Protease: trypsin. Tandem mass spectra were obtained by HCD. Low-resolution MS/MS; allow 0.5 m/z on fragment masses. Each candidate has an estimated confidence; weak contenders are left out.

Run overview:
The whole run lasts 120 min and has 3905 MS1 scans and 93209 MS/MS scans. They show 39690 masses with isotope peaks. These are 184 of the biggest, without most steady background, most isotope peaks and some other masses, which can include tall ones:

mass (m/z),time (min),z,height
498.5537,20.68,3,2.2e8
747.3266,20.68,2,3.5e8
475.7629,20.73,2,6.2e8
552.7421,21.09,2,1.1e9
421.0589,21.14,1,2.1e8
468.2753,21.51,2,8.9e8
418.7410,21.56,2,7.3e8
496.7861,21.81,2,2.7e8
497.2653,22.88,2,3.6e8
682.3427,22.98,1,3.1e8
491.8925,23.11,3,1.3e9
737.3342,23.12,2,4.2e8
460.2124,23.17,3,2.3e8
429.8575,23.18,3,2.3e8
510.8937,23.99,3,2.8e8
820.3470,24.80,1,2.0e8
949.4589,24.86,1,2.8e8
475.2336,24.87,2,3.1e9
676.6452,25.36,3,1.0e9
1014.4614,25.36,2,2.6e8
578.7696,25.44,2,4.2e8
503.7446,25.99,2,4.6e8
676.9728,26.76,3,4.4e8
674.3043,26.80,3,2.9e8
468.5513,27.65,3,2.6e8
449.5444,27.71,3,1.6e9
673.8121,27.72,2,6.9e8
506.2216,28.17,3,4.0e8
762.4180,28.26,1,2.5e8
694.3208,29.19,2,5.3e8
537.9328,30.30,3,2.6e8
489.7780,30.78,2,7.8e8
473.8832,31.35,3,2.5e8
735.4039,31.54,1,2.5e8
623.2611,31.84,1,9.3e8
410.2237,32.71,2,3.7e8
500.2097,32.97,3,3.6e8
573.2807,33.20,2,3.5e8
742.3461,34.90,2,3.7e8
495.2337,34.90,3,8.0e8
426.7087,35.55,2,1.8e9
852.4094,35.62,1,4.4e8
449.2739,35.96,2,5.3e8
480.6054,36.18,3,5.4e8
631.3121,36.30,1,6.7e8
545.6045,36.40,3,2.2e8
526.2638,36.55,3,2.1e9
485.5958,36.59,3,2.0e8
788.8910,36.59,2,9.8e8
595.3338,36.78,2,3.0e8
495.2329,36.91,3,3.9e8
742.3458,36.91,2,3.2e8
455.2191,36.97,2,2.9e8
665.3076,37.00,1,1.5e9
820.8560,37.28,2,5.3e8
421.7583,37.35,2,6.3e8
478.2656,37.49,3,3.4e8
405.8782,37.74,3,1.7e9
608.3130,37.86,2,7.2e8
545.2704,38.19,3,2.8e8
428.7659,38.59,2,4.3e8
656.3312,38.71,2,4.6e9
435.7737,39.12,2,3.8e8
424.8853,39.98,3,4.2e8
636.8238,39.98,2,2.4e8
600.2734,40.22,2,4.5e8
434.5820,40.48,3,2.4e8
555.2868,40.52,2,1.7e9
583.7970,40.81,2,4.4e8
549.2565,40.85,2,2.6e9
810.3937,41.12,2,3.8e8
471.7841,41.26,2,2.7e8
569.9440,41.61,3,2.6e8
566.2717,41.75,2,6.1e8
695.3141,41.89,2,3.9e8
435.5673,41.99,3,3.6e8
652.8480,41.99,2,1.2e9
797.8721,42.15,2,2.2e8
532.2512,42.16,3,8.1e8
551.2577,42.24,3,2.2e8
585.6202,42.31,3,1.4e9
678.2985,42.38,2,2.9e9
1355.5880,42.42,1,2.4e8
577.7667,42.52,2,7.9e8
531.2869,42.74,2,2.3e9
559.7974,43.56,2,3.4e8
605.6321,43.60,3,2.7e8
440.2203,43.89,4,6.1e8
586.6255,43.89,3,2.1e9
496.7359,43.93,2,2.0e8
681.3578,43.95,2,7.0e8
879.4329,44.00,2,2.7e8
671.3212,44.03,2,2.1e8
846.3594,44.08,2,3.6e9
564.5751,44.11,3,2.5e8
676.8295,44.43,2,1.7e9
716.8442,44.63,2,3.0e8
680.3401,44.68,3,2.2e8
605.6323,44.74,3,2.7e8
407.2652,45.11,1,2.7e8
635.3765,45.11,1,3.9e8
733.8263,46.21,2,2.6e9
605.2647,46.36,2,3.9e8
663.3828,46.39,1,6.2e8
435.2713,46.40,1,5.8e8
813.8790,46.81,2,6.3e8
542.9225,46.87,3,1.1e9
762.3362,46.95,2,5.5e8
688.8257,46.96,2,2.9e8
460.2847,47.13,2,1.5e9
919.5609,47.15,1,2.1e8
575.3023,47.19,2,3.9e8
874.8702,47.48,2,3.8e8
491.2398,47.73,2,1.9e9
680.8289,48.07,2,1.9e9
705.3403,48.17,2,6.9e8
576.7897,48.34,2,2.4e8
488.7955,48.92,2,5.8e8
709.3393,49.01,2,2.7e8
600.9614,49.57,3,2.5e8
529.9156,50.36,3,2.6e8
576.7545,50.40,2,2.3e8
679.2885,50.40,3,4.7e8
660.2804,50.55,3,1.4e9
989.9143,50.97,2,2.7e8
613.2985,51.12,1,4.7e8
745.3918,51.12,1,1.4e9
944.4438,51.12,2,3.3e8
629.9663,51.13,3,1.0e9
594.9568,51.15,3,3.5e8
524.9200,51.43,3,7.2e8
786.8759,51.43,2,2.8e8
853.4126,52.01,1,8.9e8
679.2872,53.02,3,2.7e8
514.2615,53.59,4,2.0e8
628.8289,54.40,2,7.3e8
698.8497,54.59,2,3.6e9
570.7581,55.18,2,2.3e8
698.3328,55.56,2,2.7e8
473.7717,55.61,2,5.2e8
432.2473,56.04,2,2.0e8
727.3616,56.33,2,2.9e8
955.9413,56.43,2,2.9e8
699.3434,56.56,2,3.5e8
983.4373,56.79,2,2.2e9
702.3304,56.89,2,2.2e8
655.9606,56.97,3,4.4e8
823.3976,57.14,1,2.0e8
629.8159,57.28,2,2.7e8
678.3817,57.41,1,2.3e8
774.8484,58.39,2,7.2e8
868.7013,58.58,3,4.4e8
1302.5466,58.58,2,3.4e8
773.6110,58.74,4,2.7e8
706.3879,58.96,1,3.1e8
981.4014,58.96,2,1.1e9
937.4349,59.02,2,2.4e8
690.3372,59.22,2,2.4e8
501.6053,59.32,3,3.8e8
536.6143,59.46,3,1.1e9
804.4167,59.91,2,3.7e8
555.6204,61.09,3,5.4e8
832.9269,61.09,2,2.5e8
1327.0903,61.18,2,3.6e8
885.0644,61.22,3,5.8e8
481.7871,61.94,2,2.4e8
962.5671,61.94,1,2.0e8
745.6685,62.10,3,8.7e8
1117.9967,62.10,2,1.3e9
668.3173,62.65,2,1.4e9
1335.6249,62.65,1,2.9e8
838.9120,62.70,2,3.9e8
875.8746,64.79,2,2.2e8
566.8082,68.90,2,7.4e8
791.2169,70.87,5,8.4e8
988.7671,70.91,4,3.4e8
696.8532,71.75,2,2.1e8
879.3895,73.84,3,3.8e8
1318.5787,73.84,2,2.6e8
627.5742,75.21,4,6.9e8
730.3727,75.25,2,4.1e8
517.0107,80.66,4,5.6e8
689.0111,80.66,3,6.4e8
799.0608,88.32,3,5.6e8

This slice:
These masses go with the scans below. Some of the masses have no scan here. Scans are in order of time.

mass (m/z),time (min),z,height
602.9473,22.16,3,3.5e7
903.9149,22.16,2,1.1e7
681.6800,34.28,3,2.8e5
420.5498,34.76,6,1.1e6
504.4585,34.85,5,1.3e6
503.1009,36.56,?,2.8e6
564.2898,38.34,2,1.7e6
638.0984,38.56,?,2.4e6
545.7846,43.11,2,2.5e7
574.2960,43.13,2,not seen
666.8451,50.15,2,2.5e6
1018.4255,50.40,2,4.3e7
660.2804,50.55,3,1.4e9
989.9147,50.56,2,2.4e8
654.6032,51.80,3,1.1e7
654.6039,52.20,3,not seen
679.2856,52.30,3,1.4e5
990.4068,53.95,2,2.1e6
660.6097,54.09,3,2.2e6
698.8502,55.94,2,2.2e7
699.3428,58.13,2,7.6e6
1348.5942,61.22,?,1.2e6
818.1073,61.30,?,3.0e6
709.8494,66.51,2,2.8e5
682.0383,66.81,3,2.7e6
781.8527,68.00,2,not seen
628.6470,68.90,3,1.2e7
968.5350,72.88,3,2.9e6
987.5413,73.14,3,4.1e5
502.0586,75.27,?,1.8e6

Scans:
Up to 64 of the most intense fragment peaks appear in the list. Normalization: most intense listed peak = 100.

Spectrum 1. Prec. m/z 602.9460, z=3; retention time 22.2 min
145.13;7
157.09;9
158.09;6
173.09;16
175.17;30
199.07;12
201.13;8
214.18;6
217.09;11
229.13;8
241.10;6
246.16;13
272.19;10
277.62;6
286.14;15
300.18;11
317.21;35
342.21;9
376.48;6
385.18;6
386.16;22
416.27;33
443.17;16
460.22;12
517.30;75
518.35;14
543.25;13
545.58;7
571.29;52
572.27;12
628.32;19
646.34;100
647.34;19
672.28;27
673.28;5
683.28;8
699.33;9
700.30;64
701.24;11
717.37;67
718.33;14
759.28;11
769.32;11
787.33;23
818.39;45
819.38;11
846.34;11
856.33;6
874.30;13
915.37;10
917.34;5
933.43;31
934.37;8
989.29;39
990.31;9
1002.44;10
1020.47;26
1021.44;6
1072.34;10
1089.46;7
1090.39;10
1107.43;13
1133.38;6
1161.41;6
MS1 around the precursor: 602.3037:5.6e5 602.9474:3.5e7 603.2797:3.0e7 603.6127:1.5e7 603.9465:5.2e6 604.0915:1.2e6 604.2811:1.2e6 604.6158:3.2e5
Leading candidate: GRGDGQESSDTAETVAAR
Posterior probability: 0.99
Fragment matches:
m/z 175.17: y1
m/z 246.16: y2
m/z 317.21: y3
m/z 416.27: y4
m/z 517.30: y5
m/z 646.34: y6
m/z 717.37: y7
m/z 818.39: y8
m/z 933.43: y9
m/z 1020.47: y10
m/z 1107.43: y11
m/z 214.18: b2
m/z 386.16: b4
m/z 443.17: b5
m/z 571.29: b6
m/z 286.14: b6++
m/z 700.30: b7
m/z 787.33: b8
m/z 874.30: b9
m/z 989.29: b10
m/z 1090.39: b11
m/z 1161.41: b12
m/z 157.09: y1-H2O
m/z 229.13: y2-NH3
m/z 300.18: y3-NH3
m/z 628.32: y6-H2O
m/z 699.33: y7-H2O
m/z 1002.44: y10-H2O
m/z 1089.46: y11-H2O
m/z 856.33: b9-H2O
m/z 543.25: a6
m/z 672.28: a7
m/z 759.28: a8
m/z 769.32: b8-H2O or y15++
m/z 518.35: y5 13C
m/z 572.27: b6 13C
m/z 647.34: y6 13C
m/z 701.24: b7 13C
m/z 718.33: y7 13C
m/z 819.38: y8 13C
m/z 934.37: y9 13C
m/z 990.31: b10 13C
m/z 1021.44: y10 13C

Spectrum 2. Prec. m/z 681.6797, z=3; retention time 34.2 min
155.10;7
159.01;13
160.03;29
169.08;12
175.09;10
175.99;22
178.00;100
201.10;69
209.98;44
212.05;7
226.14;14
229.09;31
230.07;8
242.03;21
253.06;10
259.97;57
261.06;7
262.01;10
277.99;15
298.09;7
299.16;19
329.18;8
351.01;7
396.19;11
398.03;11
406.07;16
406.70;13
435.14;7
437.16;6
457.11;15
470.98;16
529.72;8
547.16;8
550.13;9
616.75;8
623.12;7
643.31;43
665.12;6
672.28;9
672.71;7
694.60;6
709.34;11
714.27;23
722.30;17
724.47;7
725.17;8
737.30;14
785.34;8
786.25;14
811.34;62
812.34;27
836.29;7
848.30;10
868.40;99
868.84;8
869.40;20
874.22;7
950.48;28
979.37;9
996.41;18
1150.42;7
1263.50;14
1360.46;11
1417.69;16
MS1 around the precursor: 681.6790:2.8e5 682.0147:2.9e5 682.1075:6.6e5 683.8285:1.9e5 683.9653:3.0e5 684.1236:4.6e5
Leading candidate: DIVGP(ox)KGPP(ox)GPQGPAGEQGPR
Posterior probability: 0.55
Alternative assignments: DIVGPKGP(ox)P(ox)GPQGPAGEQGPR (confidence 0.10)
Same sequence; the site is what is uncertain.
Fragment matches (top candidate):
m/z 175.09: y1
m/z 329.18: y3
m/z 457.11: y4
m/z 643.31: y6
m/z 714.27: y7
m/z 811.34: y8
m/z 406.70: y8++
m/z 868.40: y9
m/z 996.41: y10
m/z 547.16: y11++
m/z 1150.42: y12
m/z 1263.50: y13
m/z 1417.69: y15
m/z 709.34: y15++
m/z 229.09: b2
m/z 950.48: b10
m/z 616.75: b13++
m/z 212.05: b2-NH3
m/z 201.10: a2
m/z 672.28: y14-NH3++ or y14-H2O++
m/z 785.34: b17-NH3++ or b17-H2O++
m/z 812.34: y8 13C

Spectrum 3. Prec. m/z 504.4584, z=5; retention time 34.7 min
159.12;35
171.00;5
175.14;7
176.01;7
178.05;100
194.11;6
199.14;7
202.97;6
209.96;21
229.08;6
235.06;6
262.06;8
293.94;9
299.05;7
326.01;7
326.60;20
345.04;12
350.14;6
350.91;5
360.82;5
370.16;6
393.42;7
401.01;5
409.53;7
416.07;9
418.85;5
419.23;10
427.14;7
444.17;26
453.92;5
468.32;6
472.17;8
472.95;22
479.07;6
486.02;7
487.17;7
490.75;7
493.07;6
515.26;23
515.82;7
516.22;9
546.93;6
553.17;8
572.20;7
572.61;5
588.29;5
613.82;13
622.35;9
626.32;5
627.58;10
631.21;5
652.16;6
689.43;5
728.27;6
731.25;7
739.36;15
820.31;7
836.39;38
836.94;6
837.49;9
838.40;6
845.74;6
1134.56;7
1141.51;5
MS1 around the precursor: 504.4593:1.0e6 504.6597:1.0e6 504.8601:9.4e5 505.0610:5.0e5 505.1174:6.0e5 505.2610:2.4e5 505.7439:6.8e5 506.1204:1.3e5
Leading candidate: KSVDDYHEC(cam)HLAKVPSHAVVAR
Posterior probability: 0.99
Fragment matches:
m/z 175.14: y1
m/z 345.04: y3
m/z 444.17: y4
m/z 515.26: y5
m/z 326.60: y6++
m/z 739.36: y7
m/z 370.16: y7++
m/z 836.39: y8
m/z 419.23: y8++
m/z 468.32: y9++
m/z 1134.56: y11
m/z 728.27: b12++
m/z 229.08: y2-NH3

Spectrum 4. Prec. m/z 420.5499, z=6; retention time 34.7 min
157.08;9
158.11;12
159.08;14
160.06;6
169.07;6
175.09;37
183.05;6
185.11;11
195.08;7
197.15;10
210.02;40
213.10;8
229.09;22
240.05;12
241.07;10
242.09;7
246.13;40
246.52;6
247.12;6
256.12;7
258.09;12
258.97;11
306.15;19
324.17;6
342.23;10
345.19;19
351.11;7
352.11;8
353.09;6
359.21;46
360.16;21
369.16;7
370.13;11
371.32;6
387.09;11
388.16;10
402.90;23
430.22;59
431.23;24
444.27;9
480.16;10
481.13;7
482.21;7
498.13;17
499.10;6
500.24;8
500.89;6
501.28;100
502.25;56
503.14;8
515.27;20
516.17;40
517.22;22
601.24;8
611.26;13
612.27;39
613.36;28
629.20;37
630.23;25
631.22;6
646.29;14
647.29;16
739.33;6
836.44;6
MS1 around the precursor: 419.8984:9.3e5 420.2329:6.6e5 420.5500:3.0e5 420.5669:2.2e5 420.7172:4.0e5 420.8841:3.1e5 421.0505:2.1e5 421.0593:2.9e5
Same neutral mass as scan 3, in a different charge state and at about the same time. The peaks in common include that scan's y1, y3, y4, y5, y7 and y8.
Leading candidate: KSVDDYHEC(cam)HLAKVPSHAVVAR
Posterior probability: 0.90
Fragment matches:
m/z 175.09: y1
m/z 246.13: y2
m/z 345.19: y3
m/z 444.27: y4
m/z 515.27: y5
m/z 258.09: y5++
m/z 739.33: y7
m/z 836.44: y8
m/z 430.22: b4
m/z 157.08: y1-H2O
m/z 229.09: y2-NH3
m/z 158.11: y1-NH3 or b3++
m/z 431.23: b4 13C

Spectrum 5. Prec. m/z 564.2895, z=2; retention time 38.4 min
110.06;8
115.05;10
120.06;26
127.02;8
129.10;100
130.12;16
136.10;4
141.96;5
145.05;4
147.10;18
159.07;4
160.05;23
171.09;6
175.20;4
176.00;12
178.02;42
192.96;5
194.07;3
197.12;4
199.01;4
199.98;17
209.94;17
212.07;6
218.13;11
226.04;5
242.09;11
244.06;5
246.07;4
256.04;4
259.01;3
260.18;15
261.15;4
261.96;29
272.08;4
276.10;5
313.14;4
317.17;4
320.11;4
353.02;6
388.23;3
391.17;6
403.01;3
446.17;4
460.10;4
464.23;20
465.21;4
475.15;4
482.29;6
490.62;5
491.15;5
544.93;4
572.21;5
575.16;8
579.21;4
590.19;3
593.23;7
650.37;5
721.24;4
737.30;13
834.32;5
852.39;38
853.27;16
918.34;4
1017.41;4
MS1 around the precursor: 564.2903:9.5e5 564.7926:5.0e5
Leading candidate: FKDSADGFLK
Posterior probability: 0.99
Fragment matches:
m/z 147.10: y1
m/z 260.18: y2
m/z 464.23: y4
m/z 579.21: y5
m/z 650.37: y6
m/z 737.30: y7
m/z 852.39: y8
m/z 276.10: b2
m/z 391.17: b3
m/z 721.24: b7
m/z 129.10: y1-H2O
m/z 242.09: y2-H2O
m/z 446.17: y4-H2O
m/z 834.32: y8-H2O
m/z 460.10: b4-H2O
m/z 465.21: y4 13C
m/z 853.27: y8 13C

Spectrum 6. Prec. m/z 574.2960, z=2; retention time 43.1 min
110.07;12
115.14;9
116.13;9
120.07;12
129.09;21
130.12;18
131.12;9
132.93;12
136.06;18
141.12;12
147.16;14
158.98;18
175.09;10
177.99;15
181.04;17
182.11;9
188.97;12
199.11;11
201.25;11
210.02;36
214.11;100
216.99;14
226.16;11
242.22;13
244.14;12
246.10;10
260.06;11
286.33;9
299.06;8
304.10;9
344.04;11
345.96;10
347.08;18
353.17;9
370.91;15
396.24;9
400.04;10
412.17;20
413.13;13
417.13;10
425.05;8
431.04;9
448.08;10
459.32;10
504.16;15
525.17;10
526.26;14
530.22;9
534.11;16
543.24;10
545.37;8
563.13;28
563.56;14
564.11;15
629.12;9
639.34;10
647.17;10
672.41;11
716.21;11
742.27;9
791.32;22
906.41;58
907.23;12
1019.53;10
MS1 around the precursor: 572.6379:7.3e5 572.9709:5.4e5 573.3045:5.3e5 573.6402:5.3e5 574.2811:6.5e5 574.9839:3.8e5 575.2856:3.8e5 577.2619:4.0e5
Leading candidate: (cam)-ALDDISESIK
Posterior probability: 0.70
Fragment matches:
m/z 147.16: y1
m/z 260.06: y2
m/z 347.08: y3
m/z 563.13: y5
m/z 791.32: y7
m/z 396.24: y7++
m/z 906.41: y8
m/z 1019.53: y9
m/z 129.09: b1
m/z 672.41: b6
m/z 214.11: a2
m/z 242.22: b2 or y2-H2O
m/z 907.23: y8 13C

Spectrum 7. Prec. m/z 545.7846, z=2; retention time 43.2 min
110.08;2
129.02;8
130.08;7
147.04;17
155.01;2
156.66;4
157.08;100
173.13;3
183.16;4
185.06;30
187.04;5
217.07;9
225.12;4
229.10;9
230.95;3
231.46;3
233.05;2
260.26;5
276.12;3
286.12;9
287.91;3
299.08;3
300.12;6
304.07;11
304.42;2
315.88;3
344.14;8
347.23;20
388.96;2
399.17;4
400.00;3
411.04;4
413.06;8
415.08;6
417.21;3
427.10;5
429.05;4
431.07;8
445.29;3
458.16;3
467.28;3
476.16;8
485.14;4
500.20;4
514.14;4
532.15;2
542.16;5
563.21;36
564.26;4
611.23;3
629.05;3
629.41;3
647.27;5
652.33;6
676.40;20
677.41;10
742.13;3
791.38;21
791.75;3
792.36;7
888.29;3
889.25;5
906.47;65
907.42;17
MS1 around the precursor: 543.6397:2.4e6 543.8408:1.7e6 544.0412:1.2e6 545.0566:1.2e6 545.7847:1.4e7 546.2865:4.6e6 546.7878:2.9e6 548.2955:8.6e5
Leading candidate: ALDDISESIK
Posterior probability: 0.99
Fragment matches:
m/z 147.04: y1
m/z 260.26: y2
m/z 347.23: y3
m/z 476.16: y4
m/z 563.21: y5
m/z 676.40: y6
m/z 791.38: y7
m/z 906.47: y8
m/z 185.06: b2
m/z 300.12: b3
m/z 415.08: b4
m/z 129.02: y1-H2O
m/z 888.29: y8-H2O
m/z 157.08: a2
m/z 500.20: a5
m/z 564.26: y5 13C
m/z 677.41: y6 13C
m/z 907.42: y8 13C

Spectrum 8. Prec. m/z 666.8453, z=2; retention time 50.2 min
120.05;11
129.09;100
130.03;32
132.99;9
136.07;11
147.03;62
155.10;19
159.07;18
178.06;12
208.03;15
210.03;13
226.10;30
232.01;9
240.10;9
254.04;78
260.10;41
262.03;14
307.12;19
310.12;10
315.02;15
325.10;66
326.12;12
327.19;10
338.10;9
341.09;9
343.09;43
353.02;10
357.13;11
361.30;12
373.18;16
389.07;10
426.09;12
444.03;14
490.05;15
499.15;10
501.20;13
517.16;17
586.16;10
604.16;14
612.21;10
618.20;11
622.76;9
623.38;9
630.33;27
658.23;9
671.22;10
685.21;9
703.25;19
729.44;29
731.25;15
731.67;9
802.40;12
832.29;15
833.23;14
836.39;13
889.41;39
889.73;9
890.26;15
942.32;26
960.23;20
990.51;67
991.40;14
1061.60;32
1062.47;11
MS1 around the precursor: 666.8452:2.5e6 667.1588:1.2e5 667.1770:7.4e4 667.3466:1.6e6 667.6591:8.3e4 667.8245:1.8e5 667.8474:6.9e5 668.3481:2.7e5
Leading candidate: EEQGC(cam)VIEKLK
Posterior probability: 0.99
Fragment matches:
m/z 147.03: y1
m/z 260.10: y2
m/z 517.16: y4
m/z 630.33: y5
m/z 729.44: y6
m/z 889.41: y7
m/z 444.03: b4
m/z 604.16: b5
m/z 703.25: b6
m/z 129.09: y1-H2O
m/z 426.09: b4-H2O
m/z 586.16: b5-H2O
m/z 685.21: b6-H2O

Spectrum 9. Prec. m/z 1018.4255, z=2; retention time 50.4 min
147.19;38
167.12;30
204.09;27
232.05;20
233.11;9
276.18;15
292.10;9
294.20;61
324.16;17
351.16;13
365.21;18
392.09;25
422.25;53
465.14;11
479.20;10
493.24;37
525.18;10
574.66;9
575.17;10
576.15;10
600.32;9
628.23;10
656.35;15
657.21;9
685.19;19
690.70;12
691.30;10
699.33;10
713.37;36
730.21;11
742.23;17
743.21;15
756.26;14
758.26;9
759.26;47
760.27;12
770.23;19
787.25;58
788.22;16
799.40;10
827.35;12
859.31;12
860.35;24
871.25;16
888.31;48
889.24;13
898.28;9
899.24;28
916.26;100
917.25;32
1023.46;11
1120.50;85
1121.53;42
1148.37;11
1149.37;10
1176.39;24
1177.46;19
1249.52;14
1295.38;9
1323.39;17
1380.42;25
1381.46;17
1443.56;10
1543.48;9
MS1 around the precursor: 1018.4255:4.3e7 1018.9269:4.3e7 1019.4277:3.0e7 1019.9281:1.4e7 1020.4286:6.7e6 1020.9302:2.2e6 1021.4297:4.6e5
Leading candidate: C(cam)AC(cam)SNH(cam)EPYFGYAGAFK
Posterior probability: 0.75
Fragment matches:
m/z 147.19: y1
m/z 294.20: y2
m/z 365.21: y3
m/z 422.25: y4
m/z 493.24: y5
m/z 656.35: y6
m/z 713.37: y7
m/z 860.35: y8
m/z 1023.46: y9
m/z 1120.50: y10
m/z 1249.52: y11
m/z 1443.56: y12
m/z 232.05: b2
m/z 392.09: b3
m/z 479.20: b4
m/z 787.25: b6
m/z 916.26: b7
m/z 1176.39: b9
m/z 1323.39: b10
m/z 1380.42: b11
m/z 690.70: b11++
m/z 1543.48: b12
m/z 276.18: y2-H2O
m/z 575.17: b5-H2O
m/z 770.23: b6-NH3
m/z 898.28: b7-H2O
m/z 899.24: b7-NH3
m/z 204.09: a2
m/z 759.26: a6
m/z 888.31: a7
m/z 1148.37: a9
m/z 788.22: b6 13C
m/z 917.25: b7 13C
m/z 1121.53: y10 13C
m/z 1177.46: b9 13C
m/z 1381.46: b11 13C

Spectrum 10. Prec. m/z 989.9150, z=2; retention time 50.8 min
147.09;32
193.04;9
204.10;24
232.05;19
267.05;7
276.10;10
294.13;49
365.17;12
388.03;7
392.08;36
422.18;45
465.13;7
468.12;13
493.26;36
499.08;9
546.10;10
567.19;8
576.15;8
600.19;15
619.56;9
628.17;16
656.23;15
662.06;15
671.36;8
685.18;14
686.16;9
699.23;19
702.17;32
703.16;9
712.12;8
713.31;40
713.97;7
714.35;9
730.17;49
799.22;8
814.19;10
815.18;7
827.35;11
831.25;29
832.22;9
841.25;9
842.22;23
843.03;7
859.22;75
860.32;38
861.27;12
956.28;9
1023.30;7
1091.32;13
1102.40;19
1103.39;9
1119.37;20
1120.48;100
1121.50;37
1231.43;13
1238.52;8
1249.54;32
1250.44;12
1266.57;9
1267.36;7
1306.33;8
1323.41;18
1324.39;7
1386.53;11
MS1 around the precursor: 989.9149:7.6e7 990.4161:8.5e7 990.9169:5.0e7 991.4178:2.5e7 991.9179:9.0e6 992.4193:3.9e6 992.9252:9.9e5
Leading candidate: C(cam)AC(cam)SNHEPYFGYAGAFK
Posterior probability: 0.99
Fragment matches:
m/z 147.09: y1
m/z 294.13: y2
m/z 365.17: y3
m/z 422.18: y4
m/z 493.26: y5
m/z 656.23: y6
m/z 713.31: y7
m/z 1023.30: y9
m/z 1120.48: y10
m/z 1249.54: y11
m/z 1386.53: y12
m/z 232.05: b2
m/z 392.08: b3
m/z 730.17: b6
m/z 859.22: b7
m/z 956.28: b8
m/z 1119.37: b9
m/z 1266.57: b10
m/z 1323.41: b11
m/z 276.10: y2-H2O
m/z 576.15: b5-NH3
m/z 712.12: b6-H2O
m/z 841.25: b7-H2O
m/z 842.22: b7-NH3
m/z 1306.33: b11-NH3
m/z 204.10: a2
m/z 702.17: a6
m/z 831.25: a7
m/z 1091.32: a9
m/z 1238.52: a10
m/z 1102.40: b9-NH3 or y10-H2O
m/z 843.03: b7-NH3 13C
m/z 1121.50: y10 13C
m/z 1250.44: y11 13C
m/z 1324.39: b11 13C

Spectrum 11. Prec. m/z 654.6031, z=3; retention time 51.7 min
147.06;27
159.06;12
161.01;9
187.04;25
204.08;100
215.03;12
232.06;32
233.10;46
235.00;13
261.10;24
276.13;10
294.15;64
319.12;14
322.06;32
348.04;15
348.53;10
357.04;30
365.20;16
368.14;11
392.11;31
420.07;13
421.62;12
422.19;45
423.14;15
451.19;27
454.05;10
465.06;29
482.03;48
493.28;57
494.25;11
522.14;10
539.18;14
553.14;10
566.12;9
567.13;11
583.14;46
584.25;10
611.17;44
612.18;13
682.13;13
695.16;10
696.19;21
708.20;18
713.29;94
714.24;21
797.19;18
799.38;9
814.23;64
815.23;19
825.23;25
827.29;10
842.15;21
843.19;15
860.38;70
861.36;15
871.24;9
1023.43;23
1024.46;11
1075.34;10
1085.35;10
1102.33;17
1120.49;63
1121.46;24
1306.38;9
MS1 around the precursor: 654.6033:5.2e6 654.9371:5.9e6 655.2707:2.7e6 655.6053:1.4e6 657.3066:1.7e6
Relative to scan 10, the neutral mass is about 17.03 Da lighter. Shared peaks include scan 10's y1, y2, y3, y4, y5, y7, y9 and y10. Shifted by that mass: that scan's b7 to 842.15, b9 to 1102.33, b11 to 1306.38.
Leading candidate: C(cam)AC(cam)SN(-nh3)HEPYFGYAGAFK
Posterior probability: 0.70
Fragment matches:
m/z 147.06: y1
m/z 294.15: y2
m/z 365.20: y3
m/z 422.19: y4
m/z 493.28: y5
m/z 713.29: y7
m/z 860.38: y8
m/z 1023.43: y9
m/z 1120.49: y10
m/z 232.06: b2
m/z 392.11: b3
m/z 842.15: b7
m/z 1102.33: b9
m/z 1306.38: b11
m/z 799.38: b14++
m/z 276.13: y2-H2O
m/z 695.16: b6-H2O
m/z 1085.35: b9-NH3
m/z 204.08: a2
m/z 814.23: a7
m/z 357.04: b6++ or y7++
m/z 696.19: b6-NH3 or y7-NH3
m/z 423.14: y4 13C
m/z 494.25: y5 13C
m/z 714.24: y7 13C
m/z 843.19: b7 13C
m/z 861.36: y8 13C
m/z 1024.46: y9 13C
m/z 1121.46: y10 13C

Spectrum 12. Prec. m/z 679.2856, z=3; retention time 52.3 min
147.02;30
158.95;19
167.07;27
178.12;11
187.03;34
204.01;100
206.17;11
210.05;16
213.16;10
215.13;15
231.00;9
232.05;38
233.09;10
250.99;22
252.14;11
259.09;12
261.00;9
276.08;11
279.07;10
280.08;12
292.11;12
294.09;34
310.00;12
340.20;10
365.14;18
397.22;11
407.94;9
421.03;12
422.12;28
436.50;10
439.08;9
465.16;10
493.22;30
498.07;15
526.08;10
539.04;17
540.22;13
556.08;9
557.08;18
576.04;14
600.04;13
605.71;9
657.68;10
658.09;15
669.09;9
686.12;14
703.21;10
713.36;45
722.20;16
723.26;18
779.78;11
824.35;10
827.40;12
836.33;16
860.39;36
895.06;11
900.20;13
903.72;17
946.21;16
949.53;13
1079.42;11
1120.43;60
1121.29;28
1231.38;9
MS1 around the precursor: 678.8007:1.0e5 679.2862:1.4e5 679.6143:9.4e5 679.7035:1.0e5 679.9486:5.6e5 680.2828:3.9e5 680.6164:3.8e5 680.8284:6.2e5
Against scan 10, the neutral mass is about 57.02 Da heavier. Shared peaks include that scan's b2, y1, y2, y3, y4, y5, y7 and y10.
Leading candidate: C(cam)AC(cam)SNH(cam)EPYFGYAGAFK
Posterior probability: 0.55
Alternative assignments: C(cam)AC(cam)SNHE(cam)PYFGYAGAFK (confidence 0.15)
Same sequence; the site is what is uncertain.
Fragment matches (top candidate):
m/z 147.02: y1
m/z 294.09: y2
m/z 365.14: y3
m/z 422.12: y4
m/z 493.22: y5
m/z 713.36: y7
m/z 860.39: y8
m/z 1120.43: y10
m/z 722.20: y12++
m/z 779.78: y13++
m/z 232.05: b2
m/z 836.33: b14++
m/z 276.08: y2-H2O
m/z 576.04: b5-NH3
m/z 498.07: b8-H2O++
m/z 827.40: b14-H2O++
m/z 204.01: a2
m/z 1121.29: y10 13C

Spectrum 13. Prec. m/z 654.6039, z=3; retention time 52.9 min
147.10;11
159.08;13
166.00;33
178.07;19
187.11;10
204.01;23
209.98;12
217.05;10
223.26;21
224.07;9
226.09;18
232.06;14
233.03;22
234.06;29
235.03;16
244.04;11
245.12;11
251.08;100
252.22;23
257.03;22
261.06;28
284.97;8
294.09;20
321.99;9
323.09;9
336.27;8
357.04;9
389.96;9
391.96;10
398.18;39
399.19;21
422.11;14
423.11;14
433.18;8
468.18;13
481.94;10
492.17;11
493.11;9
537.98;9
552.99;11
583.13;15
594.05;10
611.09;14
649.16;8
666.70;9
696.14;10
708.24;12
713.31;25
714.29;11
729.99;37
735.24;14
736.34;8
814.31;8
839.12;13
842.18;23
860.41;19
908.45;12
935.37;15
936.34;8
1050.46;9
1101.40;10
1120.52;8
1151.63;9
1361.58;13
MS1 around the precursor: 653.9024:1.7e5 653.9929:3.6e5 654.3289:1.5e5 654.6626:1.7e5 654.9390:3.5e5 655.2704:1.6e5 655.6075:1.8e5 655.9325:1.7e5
Against scan 10, this peptide measures about 17.03 Da lighter. The peaks in common include that scan's b2, b3, y1, y2, y7 and y10. Shifted by that mass: scan 10's b7 to 842.18.
Leading candidate: C(cam)AC(cam)SN(-nh3)HEPYFGYAGAFK
Posterior probability: 0.65
Fragment matches:
m/z 147.10: y1
m/z 294.09: y2
m/z 713.31: y7
m/z 860.41: y8
m/z 1120.52: y10
m/z 232.06: b2
m/z 391.96: b3
m/z 842.18: b7
m/z 735.24: b12++
m/z 908.45: b16++
m/z 696.14: b6-NH3
m/z 204.01: a2
m/z 357.04: b6++ or y7++
m/z 714.29: y7 13C

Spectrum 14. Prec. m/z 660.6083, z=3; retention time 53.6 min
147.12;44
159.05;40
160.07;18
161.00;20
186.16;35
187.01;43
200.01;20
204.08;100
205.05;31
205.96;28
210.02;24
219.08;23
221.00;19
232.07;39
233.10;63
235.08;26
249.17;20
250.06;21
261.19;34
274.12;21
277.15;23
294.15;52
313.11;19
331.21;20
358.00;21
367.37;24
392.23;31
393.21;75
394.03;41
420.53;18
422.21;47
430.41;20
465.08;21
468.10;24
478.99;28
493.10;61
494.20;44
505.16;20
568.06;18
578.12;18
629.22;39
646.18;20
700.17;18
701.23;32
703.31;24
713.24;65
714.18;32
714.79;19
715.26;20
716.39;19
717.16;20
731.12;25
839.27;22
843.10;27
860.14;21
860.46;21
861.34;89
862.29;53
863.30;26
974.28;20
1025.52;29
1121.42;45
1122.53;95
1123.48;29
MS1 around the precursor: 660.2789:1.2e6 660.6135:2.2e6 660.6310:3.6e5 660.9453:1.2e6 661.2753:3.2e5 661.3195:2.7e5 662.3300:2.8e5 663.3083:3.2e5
Relative to scan 10, the neutral mass is about 0.99 Da heavier. The peaks in common include scan 10's b2, y1, y2, y4, y5 and y7.
Leading candidate: C(cam)AC(cam)SN(deam)HEPYFGYAGAFK
Posterior probability: 0.85
Fragment matches:
m/z 147.12: y1
m/z 294.15: y2
m/z 422.21: y4
m/z 493.10: y5
m/z 713.24: y7
m/z 860.46: y8
m/z 232.07: b2
m/z 731.12: b6
m/z 860.14: b7
m/z 277.15: y2-NH3
m/z 204.08: a2
m/z 478.99: b8++ or b4
m/z 714.18: y7 13C

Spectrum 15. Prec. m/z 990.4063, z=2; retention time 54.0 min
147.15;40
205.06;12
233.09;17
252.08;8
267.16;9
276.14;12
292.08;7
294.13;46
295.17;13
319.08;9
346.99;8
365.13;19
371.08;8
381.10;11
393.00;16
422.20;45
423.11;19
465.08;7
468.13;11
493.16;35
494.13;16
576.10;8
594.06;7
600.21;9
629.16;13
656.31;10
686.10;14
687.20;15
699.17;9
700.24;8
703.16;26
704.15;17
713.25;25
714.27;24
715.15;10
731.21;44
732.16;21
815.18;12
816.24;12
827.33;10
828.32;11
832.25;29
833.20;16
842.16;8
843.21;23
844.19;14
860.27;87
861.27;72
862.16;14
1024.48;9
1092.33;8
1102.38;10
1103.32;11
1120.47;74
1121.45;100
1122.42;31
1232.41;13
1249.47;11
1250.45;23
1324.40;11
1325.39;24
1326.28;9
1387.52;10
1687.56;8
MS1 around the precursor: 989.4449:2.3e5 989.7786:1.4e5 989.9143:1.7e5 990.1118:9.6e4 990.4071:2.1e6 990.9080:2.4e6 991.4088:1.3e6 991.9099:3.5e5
Leading candidate: none found

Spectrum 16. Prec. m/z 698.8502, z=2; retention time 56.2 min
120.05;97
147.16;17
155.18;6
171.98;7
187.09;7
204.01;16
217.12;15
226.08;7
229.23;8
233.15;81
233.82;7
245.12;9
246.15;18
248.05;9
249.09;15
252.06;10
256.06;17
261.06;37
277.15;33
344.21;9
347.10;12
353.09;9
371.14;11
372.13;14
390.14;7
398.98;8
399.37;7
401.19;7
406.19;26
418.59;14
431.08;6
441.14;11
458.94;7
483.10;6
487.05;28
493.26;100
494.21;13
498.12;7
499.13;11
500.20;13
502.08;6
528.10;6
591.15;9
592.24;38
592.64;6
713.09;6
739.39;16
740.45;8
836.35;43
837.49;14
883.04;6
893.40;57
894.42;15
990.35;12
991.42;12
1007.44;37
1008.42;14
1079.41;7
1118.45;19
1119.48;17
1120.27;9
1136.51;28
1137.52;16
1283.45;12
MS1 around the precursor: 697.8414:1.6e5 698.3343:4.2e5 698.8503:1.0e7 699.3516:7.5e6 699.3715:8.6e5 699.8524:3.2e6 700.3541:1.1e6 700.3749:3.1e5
Leading candidate: IFENGPFVSC(cam)VK
Posterior probability: 0.99
Fragment matches:
m/z 147.16: y1
m/z 246.15: y2
m/z 406.19: y3
m/z 493.26: y4
m/z 592.24: y5
m/z 739.39: y6
m/z 836.35: y7
m/z 893.40: y8
m/z 1007.44: y9
m/z 1136.51: y10
m/z 1283.45: y11
m/z 261.06: b2
m/z 390.14: b3
m/z 990.35: y9-NH3
m/z 1118.45: y10-H2O
m/z 372.13: b3-H2O
m/z 487.05: b4-NH3
m/z 233.15: a2
m/z 120.05: imm F
m/z 494.21: y4 13C
m/z 740.45: y6 13C
m/z 837.49: y7 13C
m/z 894.42: y8 13C
m/z 1008.42: y9 13C
m/z 1137.52: y10 13C

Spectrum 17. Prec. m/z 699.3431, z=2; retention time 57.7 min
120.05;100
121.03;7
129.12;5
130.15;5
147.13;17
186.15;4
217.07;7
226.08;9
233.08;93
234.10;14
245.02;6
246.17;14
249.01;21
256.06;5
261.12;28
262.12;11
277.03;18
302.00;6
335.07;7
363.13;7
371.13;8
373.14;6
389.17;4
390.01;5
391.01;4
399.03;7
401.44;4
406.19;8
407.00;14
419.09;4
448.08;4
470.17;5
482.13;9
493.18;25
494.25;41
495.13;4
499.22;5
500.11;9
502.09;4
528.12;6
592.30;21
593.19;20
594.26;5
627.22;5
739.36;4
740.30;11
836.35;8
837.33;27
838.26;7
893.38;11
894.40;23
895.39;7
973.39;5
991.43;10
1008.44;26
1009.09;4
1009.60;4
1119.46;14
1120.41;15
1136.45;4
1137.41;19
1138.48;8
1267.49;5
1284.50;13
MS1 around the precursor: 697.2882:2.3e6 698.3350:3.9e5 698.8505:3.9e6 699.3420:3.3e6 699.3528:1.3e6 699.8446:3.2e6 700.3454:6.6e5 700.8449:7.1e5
Leading candidate: IFEN(deam)GPFVSC(cam)VK
Posterior probability: 0.30
Fragment matches:
m/z 147.13: y1
m/z 246.17: y2
m/z 406.19: y3
m/z 493.18: y4
m/z 592.30: y5
m/z 739.36: y6
m/z 836.35: y7
m/z 893.38: y8
m/z 1008.44: y9
m/z 1137.41: y10
m/z 1284.50: y11
m/z 261.12: b2
m/z 129.12: y1-H2O
m/z 389.17: y3-NH3
m/z 991.43: y9-NH3
m/z 1119.46: y10-H2O
m/z 1120.41: y10-NH3
m/z 1267.49: y11-NH3
m/z 373.14: b3-NH3
m/z 233.08: a2
m/z 120.05: imm F
m/z 1138.48: y10 13C

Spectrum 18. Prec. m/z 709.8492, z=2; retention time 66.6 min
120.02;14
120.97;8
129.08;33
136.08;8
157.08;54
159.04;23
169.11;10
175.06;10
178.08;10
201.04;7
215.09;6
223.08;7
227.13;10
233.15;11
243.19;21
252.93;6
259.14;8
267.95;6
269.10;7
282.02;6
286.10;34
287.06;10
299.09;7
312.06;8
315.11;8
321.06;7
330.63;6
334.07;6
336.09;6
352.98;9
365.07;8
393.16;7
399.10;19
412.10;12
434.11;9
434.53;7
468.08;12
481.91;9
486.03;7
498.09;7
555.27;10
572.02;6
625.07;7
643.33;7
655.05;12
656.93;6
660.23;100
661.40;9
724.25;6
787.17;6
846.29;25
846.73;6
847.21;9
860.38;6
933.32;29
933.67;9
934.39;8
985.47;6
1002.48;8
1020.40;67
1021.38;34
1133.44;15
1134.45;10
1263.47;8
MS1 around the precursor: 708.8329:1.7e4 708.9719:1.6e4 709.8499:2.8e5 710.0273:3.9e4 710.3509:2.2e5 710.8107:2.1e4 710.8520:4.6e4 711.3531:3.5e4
Leading candidate: (carb)-LELSSWPESATR
Posterior probability: 0.85
Fragment matches:
m/z 175.06: y1
m/z 434.11: y4
m/z 660.23: y6
m/z 330.63: y6++
m/z 846.29: y7
m/z 933.32: y8
m/z 1020.40: y9
m/z 1133.44: y10
m/z 157.08: b1
m/z 286.10: b2
m/z 399.10: b3
m/z 486.03: b4
m/z 985.47: b8
m/z 259.14: y2-NH3
m/z 643.33: y6-NH3
m/z 267.95: b2-H2O
m/z 468.08: b4-H2O
m/z 555.27: b5-H2O
m/z 129.08: a1
m/z 159.04: imm W
m/z 661.40: y6 13C
m/z 1021.38: y9 13C
m/z 1134.45: y10 13C

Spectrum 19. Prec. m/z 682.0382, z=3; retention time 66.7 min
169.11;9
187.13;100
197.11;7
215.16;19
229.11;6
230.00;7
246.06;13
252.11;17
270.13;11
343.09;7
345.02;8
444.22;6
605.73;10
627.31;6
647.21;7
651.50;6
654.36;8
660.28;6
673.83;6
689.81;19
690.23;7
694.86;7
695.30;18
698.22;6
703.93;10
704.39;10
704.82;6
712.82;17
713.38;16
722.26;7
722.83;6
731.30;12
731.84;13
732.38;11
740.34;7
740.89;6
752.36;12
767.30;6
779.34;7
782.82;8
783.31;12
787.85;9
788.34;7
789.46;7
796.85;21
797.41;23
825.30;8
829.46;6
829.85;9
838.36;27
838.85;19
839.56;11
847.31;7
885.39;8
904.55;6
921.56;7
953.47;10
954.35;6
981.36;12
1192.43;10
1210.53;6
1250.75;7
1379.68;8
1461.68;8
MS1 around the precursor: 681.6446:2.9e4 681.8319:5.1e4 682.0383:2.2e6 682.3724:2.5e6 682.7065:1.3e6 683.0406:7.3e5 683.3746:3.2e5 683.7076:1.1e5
Leading candidate: none found

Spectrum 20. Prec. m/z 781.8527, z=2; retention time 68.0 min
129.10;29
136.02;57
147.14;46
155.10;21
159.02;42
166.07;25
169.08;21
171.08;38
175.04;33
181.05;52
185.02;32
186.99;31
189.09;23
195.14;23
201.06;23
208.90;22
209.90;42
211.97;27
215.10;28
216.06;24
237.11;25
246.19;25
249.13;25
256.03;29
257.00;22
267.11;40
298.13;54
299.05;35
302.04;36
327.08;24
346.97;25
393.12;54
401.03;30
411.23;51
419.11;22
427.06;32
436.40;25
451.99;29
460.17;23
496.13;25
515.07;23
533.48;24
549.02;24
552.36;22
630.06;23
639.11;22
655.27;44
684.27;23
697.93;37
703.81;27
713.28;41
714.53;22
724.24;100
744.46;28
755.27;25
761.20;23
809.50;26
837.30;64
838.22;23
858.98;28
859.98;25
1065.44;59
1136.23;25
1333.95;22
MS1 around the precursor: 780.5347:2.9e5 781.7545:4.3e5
Leading candidate: HC(cam)LPSELLDAC(cam)TF
Posterior probability: 0.99
Fragment matches:
m/z 166.07: y1
m/z 267.11: y2
m/z 427.06: y3
m/z 298.13: b2
m/z 411.23: b3
m/z 724.24: b6
m/z 837.30: b7
m/z 419.11: b7++
m/z 1065.44: b9
m/z 249.13: y2-H2O
m/z 393.12: b3-H2O
m/z 838.22: b7 13C

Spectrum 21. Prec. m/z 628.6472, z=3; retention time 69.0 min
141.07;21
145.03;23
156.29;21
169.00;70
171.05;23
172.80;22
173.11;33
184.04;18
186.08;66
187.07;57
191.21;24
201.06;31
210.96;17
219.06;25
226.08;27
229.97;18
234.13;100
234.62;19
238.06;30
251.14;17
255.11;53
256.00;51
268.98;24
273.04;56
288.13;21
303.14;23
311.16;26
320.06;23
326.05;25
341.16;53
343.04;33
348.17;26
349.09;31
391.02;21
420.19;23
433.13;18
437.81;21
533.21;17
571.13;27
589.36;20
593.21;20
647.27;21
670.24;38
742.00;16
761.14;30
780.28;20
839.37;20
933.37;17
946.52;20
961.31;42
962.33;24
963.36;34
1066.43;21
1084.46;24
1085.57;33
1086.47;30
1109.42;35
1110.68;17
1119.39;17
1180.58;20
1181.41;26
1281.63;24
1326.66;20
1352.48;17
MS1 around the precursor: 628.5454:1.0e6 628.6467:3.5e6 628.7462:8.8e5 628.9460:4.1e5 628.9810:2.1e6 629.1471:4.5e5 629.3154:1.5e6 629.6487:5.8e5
Leading candidate: ANSLFATAFYQHLADSK
Posterior probability: 0.99
Fragment matches:
m/z 234.13: y2
m/z 349.09: y3
m/z 420.19: y4
m/z 670.24: y6
m/z 961.31: y8
m/z 186.08: b2
m/z 273.04: b3
m/z 780.28: y7-H2O
m/z 169.00: b2-NH3
m/z 255.11: b3-H2O
m/z 533.21: y5 or b5
m/z 962.33: y8 13C

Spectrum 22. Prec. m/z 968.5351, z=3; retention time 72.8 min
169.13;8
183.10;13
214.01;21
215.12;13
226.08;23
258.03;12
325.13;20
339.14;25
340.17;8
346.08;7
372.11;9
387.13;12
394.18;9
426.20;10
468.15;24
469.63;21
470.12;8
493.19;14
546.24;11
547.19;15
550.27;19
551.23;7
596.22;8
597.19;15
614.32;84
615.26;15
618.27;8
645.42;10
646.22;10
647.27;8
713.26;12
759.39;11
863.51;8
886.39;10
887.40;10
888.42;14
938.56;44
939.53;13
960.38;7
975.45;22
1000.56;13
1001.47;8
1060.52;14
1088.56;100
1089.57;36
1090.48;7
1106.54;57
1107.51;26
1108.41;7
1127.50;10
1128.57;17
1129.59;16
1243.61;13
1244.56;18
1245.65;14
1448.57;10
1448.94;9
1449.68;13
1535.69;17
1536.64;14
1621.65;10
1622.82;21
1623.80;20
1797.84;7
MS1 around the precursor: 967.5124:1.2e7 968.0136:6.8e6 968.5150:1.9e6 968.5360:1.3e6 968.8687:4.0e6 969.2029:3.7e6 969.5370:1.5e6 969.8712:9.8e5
Leading candidate: KGGPPLPQEAIPLQEELPAPQVPIEQK
Posterior probability: 0.90
Fragment matches:
m/z 614.32: y5
m/z 713.26: y6
m/z 938.56: y8
m/z 469.63: y8++
m/z 1106.54: y10
m/z 1000.56: y18++
m/z 340.17: b4
m/z 550.27: b6
m/z 975.45: b10
m/z 1088.56: b11
m/z 1797.84: b17
m/z 258.03: y2-NH3
m/z 387.13: y3-NH3
m/z 596.22: y5-H2O
m/z 597.19: y5-NH3
m/z 169.13: b2-NH3
m/z 226.08: b3-NH3
m/z 886.39: b9-H2O
m/z 1060.52: a11
m/z 551.23: b6 13C
m/z 615.26: y5 13C
m/z 939.53: y8 13C
m/z 1089.57: b11 13C
m/z 1107.51: y10 13C

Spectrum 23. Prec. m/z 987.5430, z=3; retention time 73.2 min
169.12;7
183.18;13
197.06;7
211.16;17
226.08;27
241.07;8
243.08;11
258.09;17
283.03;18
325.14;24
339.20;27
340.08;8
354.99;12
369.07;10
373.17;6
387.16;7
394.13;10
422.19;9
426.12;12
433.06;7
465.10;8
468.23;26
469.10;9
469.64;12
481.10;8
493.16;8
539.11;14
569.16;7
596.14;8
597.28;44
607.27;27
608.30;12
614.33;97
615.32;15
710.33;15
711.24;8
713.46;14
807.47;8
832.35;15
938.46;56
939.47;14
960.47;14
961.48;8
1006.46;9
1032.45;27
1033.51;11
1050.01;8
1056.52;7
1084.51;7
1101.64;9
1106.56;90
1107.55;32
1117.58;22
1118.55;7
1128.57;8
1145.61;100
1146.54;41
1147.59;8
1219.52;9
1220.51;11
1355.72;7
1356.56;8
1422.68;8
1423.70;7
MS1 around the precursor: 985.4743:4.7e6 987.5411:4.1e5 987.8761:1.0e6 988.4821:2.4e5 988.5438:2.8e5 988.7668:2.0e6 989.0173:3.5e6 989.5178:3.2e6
Leading candidate: unassigned

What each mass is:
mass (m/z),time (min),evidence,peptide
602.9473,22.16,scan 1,GRGDGQESSDTAETVAAR
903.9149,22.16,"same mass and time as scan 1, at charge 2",GRGDGQESSDTAETVAAR
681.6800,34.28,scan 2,DIVGP(ox)KGPP(ox)GPQGPAGEQGPR (uncertain)
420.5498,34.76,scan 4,KSVDDYHEC(cam)HLAKVPSHAVVAR
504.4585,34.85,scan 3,KSVDDYHEC(cam)HLAKVPSHAVVAR
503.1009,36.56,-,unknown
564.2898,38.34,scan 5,FKDSADGFLK
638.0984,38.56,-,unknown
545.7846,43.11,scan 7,ALDDISESIK
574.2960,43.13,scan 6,(cam)-ALDDISESIK (uncertain)
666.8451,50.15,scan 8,EEQGC(cam)VIEKLK
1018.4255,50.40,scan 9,C(cam)AC(cam)SNH(cam)EPYFGYAGAFK (uncertain)
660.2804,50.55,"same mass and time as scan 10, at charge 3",C(cam)AC(cam)SNHEPYFGYAGAFK
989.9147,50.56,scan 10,C(cam)AC(cam)SNHEPYFGYAGAFK
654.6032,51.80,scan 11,C(cam)AC(cam)SN(-nh3)HEPYFGYAGAFK (uncertain)
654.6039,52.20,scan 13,C(cam)AC(cam)SN(-nh3)HEPYFGYAGAFK (uncertain)
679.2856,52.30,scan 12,C(cam)AC(cam)SNH(cam)EPYFGYAGAFK (uncertain)
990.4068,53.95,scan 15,unknown
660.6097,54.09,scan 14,C(cam)AC(cam)SN(deam)HEPYFGYAGAFK
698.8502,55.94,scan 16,IFENGPFVSC(cam)VK
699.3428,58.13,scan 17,IFEN(deam)GPFVSC(cam)VK (only a guess)
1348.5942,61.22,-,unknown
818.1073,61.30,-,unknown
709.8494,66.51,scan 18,(carb)-LELSSWPESATR
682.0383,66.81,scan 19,unknown
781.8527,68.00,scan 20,HC(cam)LPSELLDAC(cam)TF
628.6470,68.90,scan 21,ANSLFATAFYQHLADSK
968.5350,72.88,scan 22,KGGPPLPQEAIPLQEELPAPQVPIEQK
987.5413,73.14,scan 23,unknown
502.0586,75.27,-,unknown